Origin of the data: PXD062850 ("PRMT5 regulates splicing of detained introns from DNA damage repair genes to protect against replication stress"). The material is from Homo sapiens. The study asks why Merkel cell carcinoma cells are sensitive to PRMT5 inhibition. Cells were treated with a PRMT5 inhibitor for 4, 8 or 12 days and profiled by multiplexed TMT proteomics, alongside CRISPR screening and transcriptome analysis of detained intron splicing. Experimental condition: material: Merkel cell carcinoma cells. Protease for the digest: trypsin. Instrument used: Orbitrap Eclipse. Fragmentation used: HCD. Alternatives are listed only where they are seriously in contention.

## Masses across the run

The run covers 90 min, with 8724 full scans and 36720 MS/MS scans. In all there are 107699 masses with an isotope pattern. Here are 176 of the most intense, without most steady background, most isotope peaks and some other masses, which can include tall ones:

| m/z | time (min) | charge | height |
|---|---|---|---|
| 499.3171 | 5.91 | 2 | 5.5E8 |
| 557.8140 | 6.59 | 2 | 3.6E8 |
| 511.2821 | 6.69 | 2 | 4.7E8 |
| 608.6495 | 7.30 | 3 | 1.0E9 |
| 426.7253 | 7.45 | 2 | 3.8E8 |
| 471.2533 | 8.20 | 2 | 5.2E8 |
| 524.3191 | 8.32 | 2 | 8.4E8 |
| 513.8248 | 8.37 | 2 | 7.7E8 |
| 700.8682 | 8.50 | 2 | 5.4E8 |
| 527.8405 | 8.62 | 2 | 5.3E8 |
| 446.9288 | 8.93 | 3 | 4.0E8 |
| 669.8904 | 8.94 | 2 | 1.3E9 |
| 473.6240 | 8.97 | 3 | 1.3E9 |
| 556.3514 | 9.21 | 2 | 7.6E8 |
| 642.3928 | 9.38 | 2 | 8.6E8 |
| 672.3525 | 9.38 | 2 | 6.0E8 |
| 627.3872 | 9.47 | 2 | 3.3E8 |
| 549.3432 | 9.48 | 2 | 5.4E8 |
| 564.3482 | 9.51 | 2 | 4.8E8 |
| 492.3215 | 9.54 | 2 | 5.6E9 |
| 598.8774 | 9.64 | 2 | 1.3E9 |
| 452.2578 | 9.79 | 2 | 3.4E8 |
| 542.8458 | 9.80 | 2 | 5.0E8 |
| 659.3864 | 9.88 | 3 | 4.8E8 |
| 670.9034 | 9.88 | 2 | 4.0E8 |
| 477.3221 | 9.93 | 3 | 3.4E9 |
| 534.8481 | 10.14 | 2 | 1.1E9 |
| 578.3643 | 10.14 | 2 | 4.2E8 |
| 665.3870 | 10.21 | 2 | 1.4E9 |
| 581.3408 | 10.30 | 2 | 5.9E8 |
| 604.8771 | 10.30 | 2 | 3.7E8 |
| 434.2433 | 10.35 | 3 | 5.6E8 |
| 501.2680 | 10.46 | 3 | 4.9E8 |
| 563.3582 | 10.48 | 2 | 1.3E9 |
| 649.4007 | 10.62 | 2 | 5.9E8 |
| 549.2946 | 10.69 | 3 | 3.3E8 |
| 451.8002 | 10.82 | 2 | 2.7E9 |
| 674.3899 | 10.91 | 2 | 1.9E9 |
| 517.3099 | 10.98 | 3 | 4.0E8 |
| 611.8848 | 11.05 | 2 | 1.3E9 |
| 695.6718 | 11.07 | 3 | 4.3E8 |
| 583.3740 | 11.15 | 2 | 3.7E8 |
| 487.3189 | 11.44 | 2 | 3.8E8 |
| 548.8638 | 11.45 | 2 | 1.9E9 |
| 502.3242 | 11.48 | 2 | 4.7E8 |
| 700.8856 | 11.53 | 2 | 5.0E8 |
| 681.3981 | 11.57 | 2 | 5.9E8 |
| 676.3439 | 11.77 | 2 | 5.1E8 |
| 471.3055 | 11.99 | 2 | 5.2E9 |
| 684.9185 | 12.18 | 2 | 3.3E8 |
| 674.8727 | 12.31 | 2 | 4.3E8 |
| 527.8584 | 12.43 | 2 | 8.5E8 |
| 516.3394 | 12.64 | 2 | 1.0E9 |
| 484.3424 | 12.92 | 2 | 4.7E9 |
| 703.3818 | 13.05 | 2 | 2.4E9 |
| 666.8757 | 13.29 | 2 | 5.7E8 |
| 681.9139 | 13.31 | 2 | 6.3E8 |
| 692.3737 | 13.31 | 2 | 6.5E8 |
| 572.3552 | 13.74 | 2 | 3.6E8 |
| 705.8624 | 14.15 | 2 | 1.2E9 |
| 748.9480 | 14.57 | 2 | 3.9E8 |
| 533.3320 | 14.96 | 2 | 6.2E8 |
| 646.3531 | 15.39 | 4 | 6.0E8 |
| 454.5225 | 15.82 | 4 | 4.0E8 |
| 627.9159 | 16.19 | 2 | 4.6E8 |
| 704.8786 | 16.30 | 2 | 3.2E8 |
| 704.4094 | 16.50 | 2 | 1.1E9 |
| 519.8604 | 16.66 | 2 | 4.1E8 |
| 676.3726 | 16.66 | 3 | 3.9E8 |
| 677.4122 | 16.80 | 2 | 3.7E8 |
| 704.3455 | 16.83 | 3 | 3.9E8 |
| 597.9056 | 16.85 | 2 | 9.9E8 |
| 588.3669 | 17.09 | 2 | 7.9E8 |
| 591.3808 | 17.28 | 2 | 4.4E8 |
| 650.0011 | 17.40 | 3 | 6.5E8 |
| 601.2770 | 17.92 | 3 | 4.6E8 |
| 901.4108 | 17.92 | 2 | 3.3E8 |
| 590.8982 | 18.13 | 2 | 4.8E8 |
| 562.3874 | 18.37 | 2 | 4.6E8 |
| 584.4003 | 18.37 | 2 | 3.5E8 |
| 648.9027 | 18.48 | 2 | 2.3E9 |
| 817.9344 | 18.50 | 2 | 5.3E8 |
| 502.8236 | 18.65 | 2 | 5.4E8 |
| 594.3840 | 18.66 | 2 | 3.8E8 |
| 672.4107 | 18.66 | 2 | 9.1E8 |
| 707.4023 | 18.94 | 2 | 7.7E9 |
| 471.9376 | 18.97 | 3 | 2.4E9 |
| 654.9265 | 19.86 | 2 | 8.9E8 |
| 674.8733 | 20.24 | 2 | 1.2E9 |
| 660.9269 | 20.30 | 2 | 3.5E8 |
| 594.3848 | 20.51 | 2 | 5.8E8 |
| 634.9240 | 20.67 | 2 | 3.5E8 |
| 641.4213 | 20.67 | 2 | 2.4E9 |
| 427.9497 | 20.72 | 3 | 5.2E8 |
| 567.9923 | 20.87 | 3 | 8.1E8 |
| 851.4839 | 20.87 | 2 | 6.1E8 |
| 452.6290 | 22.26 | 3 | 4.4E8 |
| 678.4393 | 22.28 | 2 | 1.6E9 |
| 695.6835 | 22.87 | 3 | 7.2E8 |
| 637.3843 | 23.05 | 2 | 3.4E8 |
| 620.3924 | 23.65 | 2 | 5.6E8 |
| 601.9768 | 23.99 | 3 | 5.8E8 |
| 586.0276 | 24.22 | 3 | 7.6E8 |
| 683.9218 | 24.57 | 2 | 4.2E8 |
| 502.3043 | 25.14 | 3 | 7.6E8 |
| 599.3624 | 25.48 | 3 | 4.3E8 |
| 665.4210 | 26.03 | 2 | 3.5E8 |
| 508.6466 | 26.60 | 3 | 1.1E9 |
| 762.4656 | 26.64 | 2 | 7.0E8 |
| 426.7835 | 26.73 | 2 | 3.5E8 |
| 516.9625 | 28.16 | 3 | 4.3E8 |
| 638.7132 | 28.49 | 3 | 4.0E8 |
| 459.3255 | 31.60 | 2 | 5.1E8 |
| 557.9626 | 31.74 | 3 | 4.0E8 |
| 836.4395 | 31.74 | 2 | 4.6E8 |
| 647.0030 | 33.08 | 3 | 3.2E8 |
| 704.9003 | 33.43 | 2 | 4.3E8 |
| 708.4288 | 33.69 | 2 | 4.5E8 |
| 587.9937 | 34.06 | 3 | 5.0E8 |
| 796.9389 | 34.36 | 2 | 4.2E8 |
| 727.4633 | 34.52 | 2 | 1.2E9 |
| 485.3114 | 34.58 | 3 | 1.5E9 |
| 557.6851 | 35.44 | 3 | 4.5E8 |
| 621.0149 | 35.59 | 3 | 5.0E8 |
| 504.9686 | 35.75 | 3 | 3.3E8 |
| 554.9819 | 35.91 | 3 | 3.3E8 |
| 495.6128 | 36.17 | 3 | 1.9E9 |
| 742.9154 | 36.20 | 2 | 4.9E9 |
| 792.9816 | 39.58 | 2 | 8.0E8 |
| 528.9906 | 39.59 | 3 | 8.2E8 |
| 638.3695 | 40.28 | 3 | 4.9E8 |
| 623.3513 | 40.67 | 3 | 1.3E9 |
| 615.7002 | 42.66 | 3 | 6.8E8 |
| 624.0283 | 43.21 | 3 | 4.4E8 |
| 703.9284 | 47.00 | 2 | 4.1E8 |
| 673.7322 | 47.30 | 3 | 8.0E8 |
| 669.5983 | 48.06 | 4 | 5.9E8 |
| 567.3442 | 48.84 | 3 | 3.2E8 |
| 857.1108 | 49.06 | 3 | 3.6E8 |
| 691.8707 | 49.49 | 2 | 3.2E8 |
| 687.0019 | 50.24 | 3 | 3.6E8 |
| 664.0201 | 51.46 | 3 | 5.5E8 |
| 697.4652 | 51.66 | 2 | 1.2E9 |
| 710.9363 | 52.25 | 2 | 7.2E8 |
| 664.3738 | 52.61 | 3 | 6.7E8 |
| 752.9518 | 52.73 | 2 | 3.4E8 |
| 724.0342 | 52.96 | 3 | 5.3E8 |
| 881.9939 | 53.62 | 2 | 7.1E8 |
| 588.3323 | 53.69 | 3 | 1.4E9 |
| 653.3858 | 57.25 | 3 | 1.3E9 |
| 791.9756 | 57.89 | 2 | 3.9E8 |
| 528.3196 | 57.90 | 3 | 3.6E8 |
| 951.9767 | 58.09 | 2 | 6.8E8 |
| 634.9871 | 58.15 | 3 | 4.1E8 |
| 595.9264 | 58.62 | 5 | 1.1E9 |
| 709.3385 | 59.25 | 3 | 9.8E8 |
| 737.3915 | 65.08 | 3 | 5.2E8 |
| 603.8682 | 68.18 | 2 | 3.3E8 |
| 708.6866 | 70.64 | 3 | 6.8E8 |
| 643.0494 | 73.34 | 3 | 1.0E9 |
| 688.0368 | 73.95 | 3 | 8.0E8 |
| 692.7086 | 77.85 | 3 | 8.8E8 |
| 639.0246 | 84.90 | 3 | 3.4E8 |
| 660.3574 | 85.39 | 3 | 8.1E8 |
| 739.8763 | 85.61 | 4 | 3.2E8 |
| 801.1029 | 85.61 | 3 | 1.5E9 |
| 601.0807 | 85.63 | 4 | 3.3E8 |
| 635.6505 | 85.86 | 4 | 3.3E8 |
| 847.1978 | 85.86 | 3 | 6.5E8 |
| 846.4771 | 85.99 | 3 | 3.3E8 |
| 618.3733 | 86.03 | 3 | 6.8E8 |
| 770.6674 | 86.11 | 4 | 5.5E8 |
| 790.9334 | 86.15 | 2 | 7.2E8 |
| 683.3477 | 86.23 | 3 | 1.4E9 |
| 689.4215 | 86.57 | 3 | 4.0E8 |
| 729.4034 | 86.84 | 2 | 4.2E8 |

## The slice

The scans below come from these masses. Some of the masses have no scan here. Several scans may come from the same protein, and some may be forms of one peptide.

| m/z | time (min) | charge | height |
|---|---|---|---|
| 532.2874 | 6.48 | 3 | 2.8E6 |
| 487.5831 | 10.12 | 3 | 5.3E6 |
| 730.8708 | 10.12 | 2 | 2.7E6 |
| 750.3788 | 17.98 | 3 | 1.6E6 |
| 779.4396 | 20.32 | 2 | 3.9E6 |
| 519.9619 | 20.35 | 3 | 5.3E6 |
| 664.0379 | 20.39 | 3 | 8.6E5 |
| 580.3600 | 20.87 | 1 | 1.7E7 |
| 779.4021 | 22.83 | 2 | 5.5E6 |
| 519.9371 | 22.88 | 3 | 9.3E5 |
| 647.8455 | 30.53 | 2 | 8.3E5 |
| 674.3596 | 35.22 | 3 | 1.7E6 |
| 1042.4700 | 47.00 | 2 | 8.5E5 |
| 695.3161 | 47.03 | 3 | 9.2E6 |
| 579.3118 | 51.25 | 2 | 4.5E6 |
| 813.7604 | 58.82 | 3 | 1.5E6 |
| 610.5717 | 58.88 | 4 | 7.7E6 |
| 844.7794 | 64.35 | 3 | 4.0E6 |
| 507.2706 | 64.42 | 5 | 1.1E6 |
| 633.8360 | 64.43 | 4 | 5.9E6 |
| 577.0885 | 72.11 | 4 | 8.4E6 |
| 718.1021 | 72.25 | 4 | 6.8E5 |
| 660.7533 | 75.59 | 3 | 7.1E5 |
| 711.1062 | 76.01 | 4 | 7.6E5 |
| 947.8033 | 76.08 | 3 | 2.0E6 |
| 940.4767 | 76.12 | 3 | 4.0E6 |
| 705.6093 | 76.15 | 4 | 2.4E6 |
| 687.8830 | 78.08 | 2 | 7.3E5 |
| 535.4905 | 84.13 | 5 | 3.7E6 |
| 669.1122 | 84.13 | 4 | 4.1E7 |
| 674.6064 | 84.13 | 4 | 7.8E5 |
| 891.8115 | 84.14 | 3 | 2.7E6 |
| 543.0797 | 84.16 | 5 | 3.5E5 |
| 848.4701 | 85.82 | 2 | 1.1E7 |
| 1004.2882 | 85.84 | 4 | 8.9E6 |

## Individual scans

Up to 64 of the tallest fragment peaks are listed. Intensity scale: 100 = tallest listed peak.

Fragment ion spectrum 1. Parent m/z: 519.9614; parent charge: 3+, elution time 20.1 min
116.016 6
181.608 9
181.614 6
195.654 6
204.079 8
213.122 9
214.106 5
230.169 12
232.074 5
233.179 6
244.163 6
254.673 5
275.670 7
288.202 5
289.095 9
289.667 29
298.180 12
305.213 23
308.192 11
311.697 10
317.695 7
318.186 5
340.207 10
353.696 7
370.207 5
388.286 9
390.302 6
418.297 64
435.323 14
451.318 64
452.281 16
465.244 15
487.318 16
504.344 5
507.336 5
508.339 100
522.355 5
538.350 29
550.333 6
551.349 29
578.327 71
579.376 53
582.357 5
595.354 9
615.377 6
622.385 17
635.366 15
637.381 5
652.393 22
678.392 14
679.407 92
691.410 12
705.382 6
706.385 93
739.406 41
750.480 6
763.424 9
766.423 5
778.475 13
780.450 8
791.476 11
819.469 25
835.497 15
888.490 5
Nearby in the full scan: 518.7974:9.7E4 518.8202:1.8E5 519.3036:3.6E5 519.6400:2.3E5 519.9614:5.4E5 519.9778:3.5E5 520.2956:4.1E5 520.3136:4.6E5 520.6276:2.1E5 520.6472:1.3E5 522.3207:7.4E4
Putative peptide: [TMTpro]-LC[Carbamidomethyl]QLC[Carbamidomethyl]AGK[TMTpro] (99%)
Fragment annotation: 451.318 y1; 508.339 y2; 254.673 y2^2; 579.376 y3; 739.406 y4; 370.207 y4^2; 418.297 b1; 578.327 b2; 706.385 b3; 819.469 b4; 390.302 a1; 550.333 a2; 678.392 a3; 791.476 a4; 204.079 internal C[Carbamidomethyl]A-28; 232.074 internal C[Carbamidomethyl]A; 289.095 internal C[Carbamidomethyl]Q; 305.213 intact tag
Probable co-eluting peptide: [TMTpro]-FVAGVGANSK[TMTpro] [z=3] - 538.350 y2; 551.349 b2; 622.385 b3; 652.393 y3; 679.407 b4; 778.475 b5; 780.450 y5; 835.497 b6

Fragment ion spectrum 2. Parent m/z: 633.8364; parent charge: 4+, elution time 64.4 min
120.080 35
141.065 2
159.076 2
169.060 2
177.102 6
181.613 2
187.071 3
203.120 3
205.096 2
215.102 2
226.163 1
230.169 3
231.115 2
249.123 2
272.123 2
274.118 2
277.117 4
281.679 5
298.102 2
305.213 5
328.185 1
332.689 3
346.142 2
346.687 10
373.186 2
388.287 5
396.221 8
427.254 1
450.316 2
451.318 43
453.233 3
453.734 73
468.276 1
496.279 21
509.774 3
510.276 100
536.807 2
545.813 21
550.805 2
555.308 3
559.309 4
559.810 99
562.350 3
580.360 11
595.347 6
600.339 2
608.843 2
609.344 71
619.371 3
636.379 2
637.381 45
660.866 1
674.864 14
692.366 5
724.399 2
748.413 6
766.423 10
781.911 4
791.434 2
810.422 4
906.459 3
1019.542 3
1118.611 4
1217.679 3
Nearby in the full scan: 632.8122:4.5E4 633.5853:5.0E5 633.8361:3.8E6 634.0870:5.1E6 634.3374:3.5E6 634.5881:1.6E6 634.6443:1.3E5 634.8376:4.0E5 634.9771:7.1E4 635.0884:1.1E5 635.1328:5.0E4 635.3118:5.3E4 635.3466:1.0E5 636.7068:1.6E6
Putative peptide: [TMTpro]-YSHVDLVVMVDGFEGEK[TMTpro] (99%)
Fragment annotation: 451.318 y1; 226.163 y1^2; 580.360 y2; 637.381 y3; 766.423 y4; 468.276 b1; 555.308 b2; 692.366 b3; 346.687 b3^2; 791.434 b4; 396.221 b4^2; 906.459 b5; 453.734 b5^2; 1019.542 b6; 510.276 b6^2; 1118.611 b7; 559.810 b7^2; 1217.679 b8; 609.344 b8^2; 674.864 b9^2; 724.399 b10^2; 781.911 b11^2; 810.422 b12^2; 562.350 y2-18; 281.679 y2-18^2; 619.371 y3-18; 748.413 y4-18; 550.805 b7-18^2; 600.339 b8-18^2; 159.076 internal EG-28; 169.060 internal EG-18; 177.102 internal GF-28; 187.071 internal EG; 203.120 internal VM-28; 205.096 internal GF; 215.102 internal VD; 231.115 internal VM; 249.123 internal FE-28; 272.123 internal VDG; 277.117 internal FE; 328.185 internal VDL; 346.142 internal MVD; 427.254 internal VDLV; 120.080 imm(F); 305.213 intact tag

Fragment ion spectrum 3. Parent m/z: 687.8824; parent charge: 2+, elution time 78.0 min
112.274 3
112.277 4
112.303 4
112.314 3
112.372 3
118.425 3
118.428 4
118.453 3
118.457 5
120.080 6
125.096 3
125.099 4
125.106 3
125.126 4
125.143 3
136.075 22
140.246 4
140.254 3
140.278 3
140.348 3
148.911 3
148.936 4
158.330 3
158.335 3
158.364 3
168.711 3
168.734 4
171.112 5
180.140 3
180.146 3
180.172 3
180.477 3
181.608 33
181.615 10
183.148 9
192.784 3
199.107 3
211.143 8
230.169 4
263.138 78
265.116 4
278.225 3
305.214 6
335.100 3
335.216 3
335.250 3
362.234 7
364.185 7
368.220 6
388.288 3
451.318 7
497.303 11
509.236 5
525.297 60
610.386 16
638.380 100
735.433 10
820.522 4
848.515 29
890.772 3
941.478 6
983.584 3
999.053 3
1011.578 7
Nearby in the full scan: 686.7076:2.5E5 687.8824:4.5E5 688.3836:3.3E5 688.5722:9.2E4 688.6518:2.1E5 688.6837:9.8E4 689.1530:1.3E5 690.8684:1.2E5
Putative peptide: [TMTpro]-GYIPIYTPF (99%)
Fragment annotation: 263.138 y2; 364.185 y3; 362.234 b1; 525.297 b2; 638.380 b3; 735.433 b4; 848.515 b5; 1011.578 b6; 509.236 y4-18; 497.303 a2; 610.386 a3; 820.522 a5; 983.584 a6; 171.112 internal TP-28; 183.148 internal IP-28; 199.107 internal TP; 211.143 internal IP; 265.116 internal YT; 120.080 imm(F); 136.075 imm(Y); 305.214 intact tag

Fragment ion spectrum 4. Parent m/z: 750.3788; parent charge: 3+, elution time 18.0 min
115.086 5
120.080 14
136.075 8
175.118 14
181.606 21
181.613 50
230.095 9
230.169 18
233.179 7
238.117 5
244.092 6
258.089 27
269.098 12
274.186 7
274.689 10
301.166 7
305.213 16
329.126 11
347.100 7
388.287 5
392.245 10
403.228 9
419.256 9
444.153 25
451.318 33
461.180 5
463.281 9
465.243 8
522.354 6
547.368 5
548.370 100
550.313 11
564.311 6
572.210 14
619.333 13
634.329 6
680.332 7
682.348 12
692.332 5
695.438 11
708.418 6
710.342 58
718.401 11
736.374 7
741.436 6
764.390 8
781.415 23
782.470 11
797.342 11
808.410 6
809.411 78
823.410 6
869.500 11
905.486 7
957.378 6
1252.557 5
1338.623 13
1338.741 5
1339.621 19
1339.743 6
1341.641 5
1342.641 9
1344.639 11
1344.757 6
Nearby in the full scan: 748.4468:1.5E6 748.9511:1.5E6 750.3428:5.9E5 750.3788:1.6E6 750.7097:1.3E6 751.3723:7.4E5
Putative peptide: [TMTpro]-SASC[Carbamidomethyl]VPC[Carbamidomethyl]ADQSSFPK[TMTpro] (99%)
Fragment annotation: 451.318 y1; 548.370 y2; 274.689 y2^2; 695.438 y3; 782.470 y4; 869.500 y5; 392.245 b1; 463.281 b2; 550.313 b3; 710.342 b4; 809.411 b5; 1252.557 b9; 692.332 b4-18; 682.348 a4; 781.415 a5; 230.095 internal PC[Carbamidomethyl]-28; 244.092 internal DQ; 258.089 internal PC[Carbamidomethyl]; 329.126 internal PC[Carbamidomethyl]A; 347.100 internal C[Carbamidomethyl]AD; 444.153 internal PC[Carbamidomethyl]AD; 572.210 internal PC[Carbamidomethyl]ADQ; 120.080 imm(F); 305.213 intact tag

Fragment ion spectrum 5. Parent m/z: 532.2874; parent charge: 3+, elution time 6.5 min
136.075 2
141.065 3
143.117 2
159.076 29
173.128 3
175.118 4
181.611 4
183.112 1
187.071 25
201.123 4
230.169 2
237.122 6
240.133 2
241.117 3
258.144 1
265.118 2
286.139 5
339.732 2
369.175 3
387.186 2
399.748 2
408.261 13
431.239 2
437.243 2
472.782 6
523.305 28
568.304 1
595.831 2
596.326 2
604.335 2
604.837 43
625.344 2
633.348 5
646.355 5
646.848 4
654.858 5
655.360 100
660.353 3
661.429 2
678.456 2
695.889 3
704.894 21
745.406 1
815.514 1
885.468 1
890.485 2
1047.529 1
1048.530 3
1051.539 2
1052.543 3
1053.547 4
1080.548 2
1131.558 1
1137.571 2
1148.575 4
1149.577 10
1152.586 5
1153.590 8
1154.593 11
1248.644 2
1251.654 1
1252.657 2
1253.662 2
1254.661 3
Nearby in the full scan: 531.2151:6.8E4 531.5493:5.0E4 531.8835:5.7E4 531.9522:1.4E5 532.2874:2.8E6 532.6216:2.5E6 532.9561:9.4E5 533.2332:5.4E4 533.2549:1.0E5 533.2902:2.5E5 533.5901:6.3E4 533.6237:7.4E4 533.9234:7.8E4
Putative peptide: no reliable match

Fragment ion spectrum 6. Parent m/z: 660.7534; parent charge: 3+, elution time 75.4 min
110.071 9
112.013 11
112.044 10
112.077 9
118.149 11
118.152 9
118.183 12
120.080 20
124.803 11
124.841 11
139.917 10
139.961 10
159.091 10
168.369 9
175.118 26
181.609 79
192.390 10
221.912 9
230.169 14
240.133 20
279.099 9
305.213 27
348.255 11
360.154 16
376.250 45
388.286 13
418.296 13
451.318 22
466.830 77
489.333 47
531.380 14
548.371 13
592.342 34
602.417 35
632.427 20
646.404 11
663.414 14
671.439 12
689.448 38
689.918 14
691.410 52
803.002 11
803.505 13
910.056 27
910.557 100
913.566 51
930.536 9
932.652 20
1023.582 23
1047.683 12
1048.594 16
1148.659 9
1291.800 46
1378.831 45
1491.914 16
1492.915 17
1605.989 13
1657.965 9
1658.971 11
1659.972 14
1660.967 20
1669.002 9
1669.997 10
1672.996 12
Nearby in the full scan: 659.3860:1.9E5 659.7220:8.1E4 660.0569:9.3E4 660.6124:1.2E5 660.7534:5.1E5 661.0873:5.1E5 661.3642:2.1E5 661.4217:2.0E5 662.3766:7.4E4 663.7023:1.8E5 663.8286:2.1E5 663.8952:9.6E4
Putative peptide: [TMTpro]-ALISPFDVIK[TMTpro]IR (99%)
Fragment annotation: 175.118 y1; 932.652 y5; 466.830 y5^2; 1047.683 y6; 1291.800 y8; 646.404 y8^2; 1378.831 y9; 689.918 y9^2; 1491.914 y10; 803.002 y11^2; 376.250 b1; 489.333 b2; 602.417 b3; 689.448 b4; 1048.594 b7; 671.439 b4-18; 348.255 a1; 360.154 internal PFD; 120.080 imm(F); 305.213 intact tag; 803.505 y11^2 M+1; 1492.915 y10 M+1

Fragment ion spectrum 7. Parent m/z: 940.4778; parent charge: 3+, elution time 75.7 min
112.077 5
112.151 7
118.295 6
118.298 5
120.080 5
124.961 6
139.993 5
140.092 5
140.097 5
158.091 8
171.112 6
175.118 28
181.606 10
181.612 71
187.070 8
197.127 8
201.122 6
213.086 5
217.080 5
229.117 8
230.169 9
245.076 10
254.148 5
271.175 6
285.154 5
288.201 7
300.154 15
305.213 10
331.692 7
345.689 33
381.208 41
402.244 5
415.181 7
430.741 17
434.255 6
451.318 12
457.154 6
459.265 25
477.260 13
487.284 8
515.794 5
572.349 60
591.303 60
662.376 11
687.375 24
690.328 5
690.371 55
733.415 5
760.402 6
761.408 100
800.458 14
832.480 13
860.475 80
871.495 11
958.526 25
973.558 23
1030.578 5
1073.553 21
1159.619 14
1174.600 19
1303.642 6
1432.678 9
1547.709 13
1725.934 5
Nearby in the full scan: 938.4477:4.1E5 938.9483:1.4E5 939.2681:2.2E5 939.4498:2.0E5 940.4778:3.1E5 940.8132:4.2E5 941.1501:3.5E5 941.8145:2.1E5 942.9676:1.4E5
Putative peptide: [TMTpro]-GDNVAVIGEIDEETDSALDLGNIR (99%)
Fragment annotation: 175.118 y1; 288.201 y2; 402.244 y3; 459.265 y4; 572.349 y5; 687.375 y6; 800.458 y7; 871.495 y8; 958.526 y9; 1073.553 y10; 1174.600 y11; 1303.642 y12; 1432.678 y13; 1547.709 y14; 477.260 b2; 591.303 b3; 690.371 b4; 761.408 b5; 860.475 b6; 973.558 b7; 1030.578 b8; 1159.619 b9; 158.091 y1-17; 271.175 y2-17; 662.376 a4; 733.415 a5; 832.480 a6; 171.112 internal VA; 187.070 internal GE; 201.122 internal ID-28; 217.080 internal TD; 229.117 internal ID; 245.076 internal DE; 285.154 internal NVA; 300.154 internal IGE; 415.181 internal GEID; 305.213 intact tag

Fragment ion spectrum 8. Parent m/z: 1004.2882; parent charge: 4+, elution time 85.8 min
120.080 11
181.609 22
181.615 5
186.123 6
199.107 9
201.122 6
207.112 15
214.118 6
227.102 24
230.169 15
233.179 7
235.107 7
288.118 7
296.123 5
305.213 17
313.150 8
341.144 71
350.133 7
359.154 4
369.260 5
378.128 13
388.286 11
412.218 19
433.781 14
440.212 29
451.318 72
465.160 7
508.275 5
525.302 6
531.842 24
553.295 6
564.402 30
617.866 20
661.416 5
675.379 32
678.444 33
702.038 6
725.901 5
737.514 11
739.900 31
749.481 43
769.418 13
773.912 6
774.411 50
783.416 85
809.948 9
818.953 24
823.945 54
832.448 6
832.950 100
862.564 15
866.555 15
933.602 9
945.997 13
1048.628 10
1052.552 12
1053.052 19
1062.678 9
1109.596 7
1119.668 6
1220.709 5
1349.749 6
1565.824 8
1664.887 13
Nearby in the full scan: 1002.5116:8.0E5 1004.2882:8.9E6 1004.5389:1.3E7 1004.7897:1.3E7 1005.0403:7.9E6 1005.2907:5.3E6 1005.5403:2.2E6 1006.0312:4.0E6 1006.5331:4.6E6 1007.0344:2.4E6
Putative peptide: [TMTpro]-K[TMTpro]EPVGDDESVPENVLSFDDLTADALANLK[TMTpro] (99%)
Fragment annotation: 451.318 y1; 564.402 y2; 678.444 y3; 749.481 y4; 862.564 y5; 933.602 y6; 1048.628 y7; 1119.668 y8; 1220.709 y9; 737.514 b1; 369.260 b1^2; 866.555 b2; 433.781 b2^2; 1062.678 b4; 531.842 b4^2; 617.866 b6^2; 1349.749 b7; 675.379 b7^2; 739.900 b8^2; 1565.824 b9; 783.416 b9^2; 1664.887 b10; 832.950 b10^2; 945.997 b12^2; 1052.552 b14^2; 661.416 y3-17; 773.912 y12-17^2; 774.411 b9-18^2; 823.945 b10-18^2; 186.123 internal NV-28; 199.107 internal EP-28; 201.122 internal LS; 207.112 internal SF-28; 214.118 internal NV; 227.102 internal EP; 235.107 internal SF; 288.118 internal TAD; 341.144 internal PEN; 350.133 internal SFD; 359.154 internal TADA; 378.128 internal FDD; 440.212 internal VPEN; 465.160 internal SFDD; 553.295 internal PENVL; 120.080 imm(F); 305.213 intact tag; 1053.052 b14^2 M+1

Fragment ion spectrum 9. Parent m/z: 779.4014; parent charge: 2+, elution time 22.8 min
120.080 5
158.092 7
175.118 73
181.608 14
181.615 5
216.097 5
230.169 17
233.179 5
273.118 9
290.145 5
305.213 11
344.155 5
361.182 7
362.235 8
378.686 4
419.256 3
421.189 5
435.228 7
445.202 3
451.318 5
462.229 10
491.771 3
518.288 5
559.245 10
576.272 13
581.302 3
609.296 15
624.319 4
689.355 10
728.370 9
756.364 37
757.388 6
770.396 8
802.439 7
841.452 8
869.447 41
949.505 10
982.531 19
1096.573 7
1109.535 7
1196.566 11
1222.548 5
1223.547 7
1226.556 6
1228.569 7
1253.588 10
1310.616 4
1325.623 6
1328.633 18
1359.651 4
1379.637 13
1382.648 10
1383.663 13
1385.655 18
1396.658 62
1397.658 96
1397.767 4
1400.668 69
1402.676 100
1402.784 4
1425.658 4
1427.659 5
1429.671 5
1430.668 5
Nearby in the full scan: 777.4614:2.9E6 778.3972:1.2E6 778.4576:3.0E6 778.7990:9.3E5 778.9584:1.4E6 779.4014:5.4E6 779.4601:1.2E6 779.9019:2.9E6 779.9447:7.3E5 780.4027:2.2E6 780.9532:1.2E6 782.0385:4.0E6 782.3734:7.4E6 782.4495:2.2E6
Putative peptide: [TMTpro]-GSC[Carbamidomethyl]FLINTADR (99%)
Fragment annotation: 175.118 y1; 290.145 y2; 361.182 y3; 462.229 y4; 576.272 y5; 689.355 y6; 802.439 y7; 949.505 y8; 1109.535 y9; 1196.566 y10; 362.235 b1; 609.296 b3; 756.364 b4; 869.447 b5; 982.531 b6; 1096.573 b7; 158.092 y1-17; 273.118 y2-17; 344.155 y3-17; 445.202 y4-17; 559.245 y5-17; 581.302 a3; 728.370 a4; 841.452 a5; 770.396 parent-18^2; 421.189 internal C[Carbamidomethyl]FL; 120.080 imm(F); 305.213 intact tag

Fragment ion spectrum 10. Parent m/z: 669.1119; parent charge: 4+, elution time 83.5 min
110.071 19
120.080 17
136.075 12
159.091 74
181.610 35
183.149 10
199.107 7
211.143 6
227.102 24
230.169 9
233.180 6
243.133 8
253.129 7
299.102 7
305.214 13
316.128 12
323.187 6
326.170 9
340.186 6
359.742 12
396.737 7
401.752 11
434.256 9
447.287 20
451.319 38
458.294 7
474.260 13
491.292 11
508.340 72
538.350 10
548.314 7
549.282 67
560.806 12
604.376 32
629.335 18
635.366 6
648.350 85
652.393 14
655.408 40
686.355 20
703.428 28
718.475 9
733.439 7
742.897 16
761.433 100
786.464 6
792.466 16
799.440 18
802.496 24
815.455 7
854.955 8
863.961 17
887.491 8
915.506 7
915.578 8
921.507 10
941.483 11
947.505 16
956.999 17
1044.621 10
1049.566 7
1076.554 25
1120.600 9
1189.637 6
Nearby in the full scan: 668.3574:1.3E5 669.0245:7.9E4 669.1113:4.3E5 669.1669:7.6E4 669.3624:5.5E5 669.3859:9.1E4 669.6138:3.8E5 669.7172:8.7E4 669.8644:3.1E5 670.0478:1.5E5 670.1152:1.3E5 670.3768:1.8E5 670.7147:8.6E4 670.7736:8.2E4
Putative peptide: [TMTpro]-EDVIWELLNHAQEHFGK[TMTpro] (99%)
Fragment annotation: 451.319 y1; 508.340 y2; 655.408 y3; 792.466 y4; 396.737 y4^2; 921.507 y5; 1049.566 y6; 1120.600 y7; 560.806 y7^2; 629.335 y8^2; 686.355 y9^2; 742.897 y10^2; 799.440 y11^2; 863.961 y12^2; 956.999 y13^2; 434.256 b1; 549.282 b2; 648.350 b3; 761.433 b4; 947.505 b5; 1076.554 b6; 1189.637 b7; 941.483 b13^2; 854.955 y12-18^2; 733.439 a4; 243.133 internal EL; 316.128 internal WE; 110.071 imm(H); 120.080 imm(F); 159.091 imm(W); 305.214 intact tag

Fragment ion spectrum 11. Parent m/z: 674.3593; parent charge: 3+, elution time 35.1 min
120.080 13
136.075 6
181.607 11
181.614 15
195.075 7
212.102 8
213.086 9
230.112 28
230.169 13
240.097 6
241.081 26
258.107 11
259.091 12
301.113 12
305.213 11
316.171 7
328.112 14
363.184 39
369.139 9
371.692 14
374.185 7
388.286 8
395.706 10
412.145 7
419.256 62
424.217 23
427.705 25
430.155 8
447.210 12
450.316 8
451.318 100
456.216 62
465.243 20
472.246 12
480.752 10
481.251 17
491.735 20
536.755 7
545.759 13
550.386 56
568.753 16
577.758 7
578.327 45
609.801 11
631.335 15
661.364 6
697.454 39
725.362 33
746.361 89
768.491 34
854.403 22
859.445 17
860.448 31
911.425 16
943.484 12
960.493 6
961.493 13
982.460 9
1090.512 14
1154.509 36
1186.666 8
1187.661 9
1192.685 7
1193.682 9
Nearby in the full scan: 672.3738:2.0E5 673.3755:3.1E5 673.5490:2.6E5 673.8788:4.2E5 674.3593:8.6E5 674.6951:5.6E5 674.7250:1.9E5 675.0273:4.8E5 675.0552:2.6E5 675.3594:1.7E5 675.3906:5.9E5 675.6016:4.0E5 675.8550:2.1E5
Putative peptide: [TMTpro]-C[Carbamidomethyl]LM[Oxidation]EGAGDVAFVK[TMTpro] (99%)
Fragment annotation: 451.318 y1; 550.386 y2; 697.454 y3; 768.491 y4; 465.243 b1; 578.327 b2; 725.362 b3; 854.403 b4; 911.425 b5; 982.460 b6; 1154.509 b8; 661.364 b3-64; 1090.512 b8-64; 240.097 internal EGA-18; 258.107 internal EGA; 301.113 internal GAGD; 120.080 imm(F); 305.213 intact tag

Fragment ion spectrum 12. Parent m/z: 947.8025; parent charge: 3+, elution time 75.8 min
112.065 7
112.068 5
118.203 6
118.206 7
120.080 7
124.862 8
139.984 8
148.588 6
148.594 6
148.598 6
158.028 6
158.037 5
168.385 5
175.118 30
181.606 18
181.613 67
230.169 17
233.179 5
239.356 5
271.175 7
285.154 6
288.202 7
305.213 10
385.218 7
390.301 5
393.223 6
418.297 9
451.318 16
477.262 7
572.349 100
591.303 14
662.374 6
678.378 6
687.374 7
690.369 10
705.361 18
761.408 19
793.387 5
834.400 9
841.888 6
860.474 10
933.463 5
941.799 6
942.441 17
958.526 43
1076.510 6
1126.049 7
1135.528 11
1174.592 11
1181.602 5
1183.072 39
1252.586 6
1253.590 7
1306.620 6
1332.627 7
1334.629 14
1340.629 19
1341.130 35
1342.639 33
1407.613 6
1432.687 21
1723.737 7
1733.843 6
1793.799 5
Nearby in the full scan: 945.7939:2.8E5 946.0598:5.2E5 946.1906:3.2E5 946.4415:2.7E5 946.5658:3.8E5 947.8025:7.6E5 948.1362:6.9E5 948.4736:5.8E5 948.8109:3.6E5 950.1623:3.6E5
Relative to scan 7, the neutral mass is about 21.97 Da heavier. Shared peaks include that scan's b6, y1, y2, y5, y6, y9, y11 and y13. Moved by the same mass: scan 7's b9 to 1181.602.
Putative peptide: [TMTpro]-GDNVAVIGEIDEETDSALDLGNIR, carrying a sodium ion in place of a proton (+21.982 Da) at an undetermined site (90%)
Fragment annotation: 175.118 y1; 288.202 y2; 572.349 y5; 687.374 y6; 958.526 y9; 1174.592 y11; 1432.687 y13; 1076.510 y20^2; 1126.049 y21^2; 1183.072 y22^2; 477.262 b2; 591.303 b3; 690.369 b4; 761.408 b5; 860.474 b6; 1181.602 b9; 271.175 y2-17; 385.218 y3-17; 1793.799 y16-18; 662.374 a4; 941.799 parent-18^3; 285.154 internal NVA; 305.213 intact tag

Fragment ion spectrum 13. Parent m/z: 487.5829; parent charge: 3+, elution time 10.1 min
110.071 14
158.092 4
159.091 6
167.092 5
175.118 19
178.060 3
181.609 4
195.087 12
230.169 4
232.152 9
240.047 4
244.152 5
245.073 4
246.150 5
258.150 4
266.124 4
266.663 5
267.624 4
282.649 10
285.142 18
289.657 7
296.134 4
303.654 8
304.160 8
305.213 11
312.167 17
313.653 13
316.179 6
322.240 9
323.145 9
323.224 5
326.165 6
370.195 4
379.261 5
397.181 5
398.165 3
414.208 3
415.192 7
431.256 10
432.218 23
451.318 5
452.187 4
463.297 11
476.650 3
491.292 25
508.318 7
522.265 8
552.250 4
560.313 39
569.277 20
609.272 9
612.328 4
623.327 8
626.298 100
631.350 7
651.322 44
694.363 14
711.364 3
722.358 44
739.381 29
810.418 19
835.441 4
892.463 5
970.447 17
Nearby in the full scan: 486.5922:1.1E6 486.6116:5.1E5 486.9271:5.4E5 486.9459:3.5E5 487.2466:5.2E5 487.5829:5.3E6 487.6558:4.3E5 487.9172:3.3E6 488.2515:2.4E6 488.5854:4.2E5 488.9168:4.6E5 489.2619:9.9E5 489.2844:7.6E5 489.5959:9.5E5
Putative peptide: [TMTpro]-WC[Carbamidomethyl]AIGHQER (99%)
Fragment annotation: 175.118 y1; 304.160 y2; 432.218 y3; 569.277 y4; 285.142 y4^2; 626.298 y5; 313.653 y5^2; 739.381 y6; 370.195 y6^2; 810.418 y7; 970.447 y8; 491.292 b1; 651.322 b2; 722.358 b3; 835.441 b4; 892.463 b5; 158.092 y1-17; 414.208 y3-18; 415.192 y3-17; 552.250 y4-17; 609.272 y5-17; 463.297 a1; 623.327 a2; 694.363 a3; 167.092 internal GH-28; 195.087 internal GH; 266.124 internal HQ; 323.145 internal GHQ; 452.187 internal GHQE; 110.071 imm(H); 159.091 imm(W); 305.213 intact tag

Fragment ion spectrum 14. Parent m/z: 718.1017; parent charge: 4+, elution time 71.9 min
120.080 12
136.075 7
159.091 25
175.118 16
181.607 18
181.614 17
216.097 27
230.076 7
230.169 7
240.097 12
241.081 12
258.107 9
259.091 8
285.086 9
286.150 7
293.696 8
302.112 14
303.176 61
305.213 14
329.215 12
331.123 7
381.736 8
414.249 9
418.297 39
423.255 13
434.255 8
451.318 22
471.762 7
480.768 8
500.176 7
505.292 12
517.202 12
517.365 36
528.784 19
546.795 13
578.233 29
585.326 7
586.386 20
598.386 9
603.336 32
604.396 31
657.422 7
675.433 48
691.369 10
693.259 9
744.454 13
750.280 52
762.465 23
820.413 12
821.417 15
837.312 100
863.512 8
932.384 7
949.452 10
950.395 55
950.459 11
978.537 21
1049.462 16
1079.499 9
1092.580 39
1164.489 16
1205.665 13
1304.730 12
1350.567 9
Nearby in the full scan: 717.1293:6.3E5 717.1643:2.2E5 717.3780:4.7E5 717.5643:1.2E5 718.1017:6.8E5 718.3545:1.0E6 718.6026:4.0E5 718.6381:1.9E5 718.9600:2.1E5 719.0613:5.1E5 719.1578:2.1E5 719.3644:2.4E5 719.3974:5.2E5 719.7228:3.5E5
Putative peptide: [TMTpro]-LVSASTDNIVSQWDVLSGDC[Carbamidomethyl]DQR (99%)
Fragment annotation: 175.118 y1; 303.176 y2; 578.233 y4; 693.259 y5; 750.280 y6; 837.312 y7; 950.395 y8; 1049.462 y9; 1164.489 y10; 1350.567 y11; 418.297 b1; 517.365 b2; 604.396 b3; 675.433 b4; 762.465 b5; 863.512 b6; 978.537 b7; 1092.580 b8; 1205.665 b9; 1304.730 b10; 286.150 y2-17; 932.384 y8-18; 586.386 b3-18; 657.422 b4-18; 744.454 b5-18; 216.097 internal SQ; 230.076 internal DN; 302.112 internal WD; 331.123 internal TDN; 517.202 internal SQWD; 159.091 imm(W); 305.213 intact tag

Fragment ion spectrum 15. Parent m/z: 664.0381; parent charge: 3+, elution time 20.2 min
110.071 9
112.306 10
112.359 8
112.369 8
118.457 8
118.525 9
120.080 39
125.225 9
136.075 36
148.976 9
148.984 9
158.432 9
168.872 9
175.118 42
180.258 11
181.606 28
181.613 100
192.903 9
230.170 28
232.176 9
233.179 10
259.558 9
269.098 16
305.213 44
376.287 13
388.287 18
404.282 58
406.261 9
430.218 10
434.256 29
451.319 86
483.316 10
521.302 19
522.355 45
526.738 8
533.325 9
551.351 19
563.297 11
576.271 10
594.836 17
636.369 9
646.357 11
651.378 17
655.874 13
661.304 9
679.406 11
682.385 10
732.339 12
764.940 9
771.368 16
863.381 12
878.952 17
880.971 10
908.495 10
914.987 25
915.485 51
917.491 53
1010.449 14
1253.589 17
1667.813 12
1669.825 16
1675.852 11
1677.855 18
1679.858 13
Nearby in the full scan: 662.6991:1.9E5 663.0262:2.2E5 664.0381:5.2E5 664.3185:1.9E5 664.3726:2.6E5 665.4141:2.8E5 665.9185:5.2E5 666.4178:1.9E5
Putative peptide: [TMTpro]-K[TMTpro]GSC[Carbamidomethyl]FLINTADR (90%)
Fragment annotation: 175.118 y1; 576.271 y5; 1253.589 y11; 521.302 b4^2; 594.836 b5^2; 651.378 b6^2; 764.940 b8^2; 908.495 b11^2; 120.080 imm(F); 305.213 intact tag

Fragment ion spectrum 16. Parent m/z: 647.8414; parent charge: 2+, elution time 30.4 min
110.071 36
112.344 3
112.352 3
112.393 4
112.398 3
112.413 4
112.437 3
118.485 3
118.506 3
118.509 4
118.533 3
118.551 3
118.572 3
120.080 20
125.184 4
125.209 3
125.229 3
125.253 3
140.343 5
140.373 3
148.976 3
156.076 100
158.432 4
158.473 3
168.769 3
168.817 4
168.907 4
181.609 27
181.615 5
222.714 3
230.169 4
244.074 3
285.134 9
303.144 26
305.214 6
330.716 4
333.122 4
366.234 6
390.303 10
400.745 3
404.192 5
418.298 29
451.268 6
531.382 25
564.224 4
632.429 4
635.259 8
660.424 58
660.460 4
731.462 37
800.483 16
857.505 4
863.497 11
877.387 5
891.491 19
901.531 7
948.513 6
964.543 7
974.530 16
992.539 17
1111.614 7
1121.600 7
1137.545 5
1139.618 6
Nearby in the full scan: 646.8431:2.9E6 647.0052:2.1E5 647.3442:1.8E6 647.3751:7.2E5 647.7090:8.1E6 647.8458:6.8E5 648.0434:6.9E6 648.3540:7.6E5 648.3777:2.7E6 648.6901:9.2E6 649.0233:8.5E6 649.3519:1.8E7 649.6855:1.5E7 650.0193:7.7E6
Putative peptide: [TMTpro]-LLEAC[Carbamidomethyl]TFH (99%)
Fragment annotation: 156.076 y1; 303.144 y2; 404.192 y3; 564.224 y4; 635.259 y5; 877.387 y7; 418.298 b1; 531.382 b2; 660.424 b3; 731.462 b4; 891.491 b5; 992.539 b6; 285.134 y2-18; 974.530 b6-18; 1121.600 b7-18; 390.303 a1; 632.429 a3; 863.497 a5; 964.543 a6; 333.122 internal AC[Carbamidomethyl]T; 110.071 imm(H); 120.080 imm(F); 305.214 intact tag

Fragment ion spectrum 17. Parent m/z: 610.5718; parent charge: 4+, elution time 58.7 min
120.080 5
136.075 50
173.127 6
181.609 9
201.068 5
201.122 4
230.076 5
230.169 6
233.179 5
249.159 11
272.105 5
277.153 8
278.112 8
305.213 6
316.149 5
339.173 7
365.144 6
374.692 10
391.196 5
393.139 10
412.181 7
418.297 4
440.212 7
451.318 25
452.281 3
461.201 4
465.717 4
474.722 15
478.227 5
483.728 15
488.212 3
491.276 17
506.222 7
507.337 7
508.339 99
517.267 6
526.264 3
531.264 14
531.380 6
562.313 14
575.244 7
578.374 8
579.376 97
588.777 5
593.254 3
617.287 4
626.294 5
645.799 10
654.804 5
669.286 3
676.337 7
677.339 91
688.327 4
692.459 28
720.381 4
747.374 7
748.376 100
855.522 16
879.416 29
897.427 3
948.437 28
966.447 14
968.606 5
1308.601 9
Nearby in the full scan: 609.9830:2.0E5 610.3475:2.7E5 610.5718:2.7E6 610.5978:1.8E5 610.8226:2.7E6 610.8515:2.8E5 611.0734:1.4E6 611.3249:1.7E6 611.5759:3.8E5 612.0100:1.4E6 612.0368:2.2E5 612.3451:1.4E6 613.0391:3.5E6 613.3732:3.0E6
Putative peptide: [TMTpro]-GEADAMSLDGGYLYIAGK[TMTpro] (99%)
Fragment annotation: 451.318 y1; 508.339 y2; 579.376 y3; 692.459 y4; 855.522 y5; 968.606 y6; 491.276 b2; 562.313 b3; 677.339 b4; 748.376 b5; 879.416 b6; 966.447 b7; 1308.601 b11; 948.437 b7-18; 720.381 a5; 173.127 internal SL-28; 201.122 internal SL; 230.076 internal DGG; 249.159 internal YL-28; 277.153 internal YL; 278.112 internal GGY; 316.149 internal SLD; 391.196 internal GGYL; 393.139 internal DGGY; 440.212 internal YLY; 136.075 imm(Y); 305.213 intact tag

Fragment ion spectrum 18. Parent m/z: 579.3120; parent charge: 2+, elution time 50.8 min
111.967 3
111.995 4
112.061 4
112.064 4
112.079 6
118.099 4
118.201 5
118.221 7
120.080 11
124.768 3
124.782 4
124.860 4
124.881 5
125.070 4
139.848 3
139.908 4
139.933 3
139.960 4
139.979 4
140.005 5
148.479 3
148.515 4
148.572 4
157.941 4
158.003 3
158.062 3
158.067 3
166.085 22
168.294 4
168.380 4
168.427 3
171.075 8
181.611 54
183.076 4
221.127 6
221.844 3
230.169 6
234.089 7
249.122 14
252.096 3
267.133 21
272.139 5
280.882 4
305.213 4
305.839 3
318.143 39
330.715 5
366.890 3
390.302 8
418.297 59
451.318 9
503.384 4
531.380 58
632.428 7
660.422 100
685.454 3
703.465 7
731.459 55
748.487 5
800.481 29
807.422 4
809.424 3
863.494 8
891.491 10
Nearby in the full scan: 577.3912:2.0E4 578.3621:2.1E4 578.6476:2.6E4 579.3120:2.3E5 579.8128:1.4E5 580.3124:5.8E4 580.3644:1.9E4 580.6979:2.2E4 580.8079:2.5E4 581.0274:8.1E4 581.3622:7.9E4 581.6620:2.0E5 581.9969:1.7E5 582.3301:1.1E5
Compared with scan 16, this peptide measures about 137.06 Da lighter. The peaks in common include scan 16's b1, b2, b3, b4 and b5. Shifted by that mass: that scan's y2 to 166.085 (y1 here), y3 to 267.133 (y2 here).
Putative peptide: [TMTpro]-LLEAC[Carbamidomethyl]TF (98%)
Fragment annotation: 166.085 y1; 267.133 y2; 418.297 b1; 531.380 b2; 660.422 b3; 731.459 b4; 891.491 b5; 249.122 y2-18; 390.302 a1; 503.384 a2; 632.428 a3; 703.465 a4; 863.494 a5; 120.080 imm(F); 305.213 intact tag

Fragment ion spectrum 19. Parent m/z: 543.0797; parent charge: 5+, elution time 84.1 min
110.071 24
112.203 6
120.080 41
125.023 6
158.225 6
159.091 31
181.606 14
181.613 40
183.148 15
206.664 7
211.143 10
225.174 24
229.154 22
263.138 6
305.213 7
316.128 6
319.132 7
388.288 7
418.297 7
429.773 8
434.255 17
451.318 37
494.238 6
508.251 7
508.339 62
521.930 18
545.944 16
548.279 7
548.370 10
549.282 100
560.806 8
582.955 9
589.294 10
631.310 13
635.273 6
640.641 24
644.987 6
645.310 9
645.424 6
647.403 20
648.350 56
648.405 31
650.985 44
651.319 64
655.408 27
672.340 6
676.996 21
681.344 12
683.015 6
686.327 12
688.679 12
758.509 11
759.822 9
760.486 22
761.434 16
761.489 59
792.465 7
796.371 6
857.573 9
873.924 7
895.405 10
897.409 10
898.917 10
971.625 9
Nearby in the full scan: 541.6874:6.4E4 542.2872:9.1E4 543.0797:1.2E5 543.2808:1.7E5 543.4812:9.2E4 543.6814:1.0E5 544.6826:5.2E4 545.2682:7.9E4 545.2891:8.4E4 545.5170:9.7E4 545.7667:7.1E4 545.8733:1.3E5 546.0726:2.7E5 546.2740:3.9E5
Putative peptide: none found

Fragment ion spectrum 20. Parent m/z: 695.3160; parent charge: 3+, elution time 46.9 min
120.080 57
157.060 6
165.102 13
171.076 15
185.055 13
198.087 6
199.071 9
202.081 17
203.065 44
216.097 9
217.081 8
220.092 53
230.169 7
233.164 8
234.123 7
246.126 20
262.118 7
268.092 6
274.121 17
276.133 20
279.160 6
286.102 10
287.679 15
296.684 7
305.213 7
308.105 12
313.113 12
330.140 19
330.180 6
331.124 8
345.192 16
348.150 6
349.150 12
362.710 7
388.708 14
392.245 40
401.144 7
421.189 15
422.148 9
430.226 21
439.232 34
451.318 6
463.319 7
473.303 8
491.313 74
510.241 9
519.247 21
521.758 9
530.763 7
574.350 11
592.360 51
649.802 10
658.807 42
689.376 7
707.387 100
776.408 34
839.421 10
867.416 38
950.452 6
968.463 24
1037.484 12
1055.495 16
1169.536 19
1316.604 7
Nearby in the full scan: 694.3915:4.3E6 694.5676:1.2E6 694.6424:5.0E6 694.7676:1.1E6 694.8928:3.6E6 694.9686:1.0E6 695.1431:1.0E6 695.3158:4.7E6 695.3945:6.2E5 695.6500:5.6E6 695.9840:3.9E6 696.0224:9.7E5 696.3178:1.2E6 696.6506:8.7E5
Putative peptide: [TMTpro]-SVTDC[Carbamidomethyl]TSNFC[Carbamidomethyl]LFQSN (99%)
Fragment annotation: 220.092 y2; 348.150 y3; 392.245 b1; 491.313 b2; 592.360 b3; 707.387 b4; 867.416 b5; 968.463 b6; 1055.495 b7; 1169.536 b8; 1316.604 b9; 202.081 y2-18; 203.065 y2-17; 330.140 y3-18; 331.124 y3-17; 473.303 b2-18; 574.350 b3-18; 689.376 b4-18; 950.452 b6-18; 1037.484 b7-18; 463.319 a2; 839.421 a5; 198.087 internal QS-18; 199.071 internal TD-18; 216.097 internal QS; 217.081 internal TD; 234.123 internal NF-28; 246.126 internal C[Carbamidomethyl]L-28; 262.118 internal NF; 274.121 internal C[Carbamidomethyl]L; 276.133 internal FQ; 308.105 internal FC[Carbamidomethyl]; 349.150 internal SNF; 421.189 internal FC[Carbamidomethyl]L; 422.148 internal NFC[Carbamidomethyl]; 120.080 imm(F); 305.213 intact tag

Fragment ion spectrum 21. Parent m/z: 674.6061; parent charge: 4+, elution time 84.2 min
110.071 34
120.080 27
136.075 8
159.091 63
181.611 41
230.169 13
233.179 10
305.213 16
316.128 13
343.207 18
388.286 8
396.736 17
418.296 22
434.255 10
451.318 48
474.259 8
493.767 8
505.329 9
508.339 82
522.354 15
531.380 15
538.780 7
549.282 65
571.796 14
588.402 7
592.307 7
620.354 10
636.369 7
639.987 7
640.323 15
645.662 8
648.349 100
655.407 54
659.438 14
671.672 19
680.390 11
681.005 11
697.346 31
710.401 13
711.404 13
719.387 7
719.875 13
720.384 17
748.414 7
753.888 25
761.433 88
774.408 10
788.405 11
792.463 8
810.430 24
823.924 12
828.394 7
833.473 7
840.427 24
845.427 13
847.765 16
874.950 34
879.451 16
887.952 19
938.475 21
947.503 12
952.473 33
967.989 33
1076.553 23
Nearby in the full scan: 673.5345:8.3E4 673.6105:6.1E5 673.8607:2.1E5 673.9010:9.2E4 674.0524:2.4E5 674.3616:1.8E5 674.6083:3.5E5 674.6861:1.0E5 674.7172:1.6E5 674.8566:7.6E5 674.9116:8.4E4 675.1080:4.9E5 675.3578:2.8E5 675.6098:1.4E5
Putative peptide: unknown

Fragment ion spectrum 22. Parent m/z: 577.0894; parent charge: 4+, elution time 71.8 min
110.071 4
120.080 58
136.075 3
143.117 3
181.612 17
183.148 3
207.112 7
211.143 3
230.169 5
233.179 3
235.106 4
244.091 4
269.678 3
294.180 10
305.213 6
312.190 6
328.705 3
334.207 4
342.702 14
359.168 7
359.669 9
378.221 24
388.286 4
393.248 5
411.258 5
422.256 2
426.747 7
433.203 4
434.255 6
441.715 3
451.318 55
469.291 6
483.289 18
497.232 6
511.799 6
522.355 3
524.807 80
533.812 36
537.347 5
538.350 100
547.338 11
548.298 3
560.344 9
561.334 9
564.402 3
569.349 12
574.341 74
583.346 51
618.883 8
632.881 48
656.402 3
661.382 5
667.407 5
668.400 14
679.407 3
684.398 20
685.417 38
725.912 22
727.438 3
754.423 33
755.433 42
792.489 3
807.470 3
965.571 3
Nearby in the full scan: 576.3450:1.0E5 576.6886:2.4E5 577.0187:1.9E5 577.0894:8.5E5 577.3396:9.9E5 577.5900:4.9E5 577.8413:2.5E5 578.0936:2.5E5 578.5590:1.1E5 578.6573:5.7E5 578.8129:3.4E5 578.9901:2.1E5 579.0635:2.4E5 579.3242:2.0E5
Putative peptide: [TMTpro]-ELHAPLTVVADGLFSK[TMTpro] (99%)
Fragment annotation: 451.318 y1; 538.350 y2; 269.678 y2^2; 685.417 y3; 434.255 b1; 547.338 b2; 684.398 b3; 342.702 b3^2; 755.433 b4; 378.221 b4^2; 426.747 b5^2; 965.571 b6; 483.289 b6^2; 533.812 b7^2; 583.346 b8^2; 632.881 b9^2; 668.400 b10^2; 725.912 b11^2; 754.423 b12^2; 667.407 y3-18; 334.207 y3-18^2; 524.807 b7-18^2; 574.341 b8-18^2; 656.402 a3; 727.438 a4; 183.148 internal PL-28; 207.112 internal FS-28; 211.143 internal PL; 235.106 internal FS; 244.091 internal ADG; 294.180 internal PLT-18; 312.190 internal PLT; 411.258 internal PLTV; 433.203 internal DGLF; 110.071 imm(H); 120.080 imm(F); 305.213 intact tag

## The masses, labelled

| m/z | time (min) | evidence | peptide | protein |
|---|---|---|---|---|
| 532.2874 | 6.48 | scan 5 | unknown | - |
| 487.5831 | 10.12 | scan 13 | [TMTpro]-WC[Carbamidomethyl]AIGHQER | TF of Bos taurus, a contaminant |
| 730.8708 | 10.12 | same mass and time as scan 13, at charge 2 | [TMTpro]-WC[Carbamidomethyl]AIGHQER | TF of Bos taurus, a contaminant |
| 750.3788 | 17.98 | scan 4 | [TMTpro]-SASC[Carbamidomethyl]VPC[Carbamidomethyl]ADQSSFPK[TMTpro] | TF of Bos taurus, a contaminant |
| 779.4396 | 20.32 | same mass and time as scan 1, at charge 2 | [TMTpro]-LC[Carbamidomethyl]QLC[Carbamidomethyl]AGK[TMTpro] | TF of Bos taurus, a contaminant |
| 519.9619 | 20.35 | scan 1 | [TMTpro]-LC[Carbamidomethyl]QLC[Carbamidomethyl]AGK[TMTpro] | TF of Bos taurus, a contaminant |
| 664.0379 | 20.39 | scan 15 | [TMTpro]-K[TMTpro]GSC[Carbamidomethyl]FLINTADR | RBBP5 |
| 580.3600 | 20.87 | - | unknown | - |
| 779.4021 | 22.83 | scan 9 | [TMTpro]-GSC[Carbamidomethyl]FLINTADR | RBBP5 |
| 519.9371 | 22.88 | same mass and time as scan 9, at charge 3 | [TMTpro]-GSC[Carbamidomethyl]FLINTADR | RBBP5 |
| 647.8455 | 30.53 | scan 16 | [TMTpro]-LLEAC[Carbamidomethyl]TFH | TF of Bos taurus, a contaminant |
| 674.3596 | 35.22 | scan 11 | [TMTpro]-C[Carbamidomethyl]LM[Oxidation]EGAGDVAFVK[TMTpro] | TF of Bos taurus, a contaminant |
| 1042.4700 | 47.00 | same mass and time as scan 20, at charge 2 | [TMTpro]-SVTDC[Carbamidomethyl]TSNFC[Carbamidomethyl]LFQSN | TF of Bos taurus, a contaminant |
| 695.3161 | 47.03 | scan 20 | [TMTpro]-SVTDC[Carbamidomethyl]TSNFC[Carbamidomethyl]LFQSN | TF of Bos taurus, a contaminant |
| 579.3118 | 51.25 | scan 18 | [TMTpro]-LLEAC[Carbamidomethyl]TF | TF of Bos taurus, a contaminant |
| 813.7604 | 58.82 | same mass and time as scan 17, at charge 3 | [TMTpro]-GEADAMSLDGGYLYIAGK[TMTpro] | TF of Bos taurus, a contaminant |
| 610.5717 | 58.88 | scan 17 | [TMTpro]-GEADAMSLDGGYLYIAGK[TMTpro] | TF of Bos taurus, a contaminant |
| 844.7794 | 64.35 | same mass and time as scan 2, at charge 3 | [TMTpro]-YSHVDLVVMVDGFEGEK[TMTpro] | SARS1 |
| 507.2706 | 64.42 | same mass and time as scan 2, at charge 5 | [TMTpro]-YSHVDLVVMVDGFEGEK[TMTpro] | SARS1 |
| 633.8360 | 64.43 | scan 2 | [TMTpro]-YSHVDLVVMVDGFEGEK[TMTpro] | SARS1 |
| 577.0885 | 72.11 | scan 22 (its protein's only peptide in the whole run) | [TMTpro]-ELHAPLTVVADGLFSK[TMTpro] | SQLE (rests on one peptide) |
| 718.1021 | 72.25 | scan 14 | [TMTpro]-LVSASTDNIVSQWDVLSGDC[Carbamidomethyl]DQR | RBBP5 |
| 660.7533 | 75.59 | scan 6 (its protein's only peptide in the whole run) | [TMTpro]-ALISPFDVIK[TMTpro]IR | SLC25A19 (rests on one peptide) |
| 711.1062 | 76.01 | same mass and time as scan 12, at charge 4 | [TMTpro]-GDNVAVIGEIDEETDSALDLGNIR with a sodium ion in place of a proton (+21.982 Da) (unlocalised) | LSM8 |
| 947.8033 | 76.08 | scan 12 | [TMTpro]-GDNVAVIGEIDEETDSALDLGNIR plus a sodium ion in place of a proton (+21.982 Da), site not determined | LSM8 |
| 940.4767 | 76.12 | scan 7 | [TMTpro]-GDNVAVIGEIDEETDSALDLGNIR | LSM8 |
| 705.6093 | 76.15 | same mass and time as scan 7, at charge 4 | [TMTpro]-GDNVAVIGEIDEETDSALDLGNIR | LSM8 |
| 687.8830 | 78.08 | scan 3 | [TMTpro]-GYIPIYTPF | SARS1 |
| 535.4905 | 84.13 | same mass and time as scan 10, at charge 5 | [TMTpro]-EDVIWELLNHAQEHFGK[TMTpro] | TF of Bos taurus, a contaminant |
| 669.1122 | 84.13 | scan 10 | [TMTpro]-EDVIWELLNHAQEHFGK[TMTpro] | TF of Bos taurus, a contaminant |
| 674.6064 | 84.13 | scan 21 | unknown | - |
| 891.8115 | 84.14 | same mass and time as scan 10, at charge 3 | [TMTpro]-EDVIWELLNHAQEHFGK[TMTpro] | TF of Bos taurus, a contaminant |
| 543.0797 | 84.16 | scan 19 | unknown | - |
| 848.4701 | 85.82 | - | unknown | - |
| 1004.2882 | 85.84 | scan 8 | [TMTpro]-K[TMTpro]EPVGDDESVPENVLSFDDLTADALANLK[TMTpro] | SARS1 |

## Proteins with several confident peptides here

- Scans 1, 4, 10, 11, 13, 16, 17, 18 and 20: 9 peptides of Serotransferrin (TF, Q29443, Bos taurus), a common contaminant. These scans cover residues 173-195, 217-229, 283-299, 366-374, 406-423, 637-651 and 695-702 of its 704 residues.
- Scans 2, 3 and 8: 3 peptides of Serine--tRNA ligase, cytoplasmic (SARS1, P49591). These scans cover residues 71-99, 168-184 and 219-227 of its 514 residues.
- Scans 9, 14 and 15: 3 peptides of Retinoblastoma-binding protein 5 (RBBP5, Q15291). These scans cover residues 81-103 and 209-220 of its 538 residues.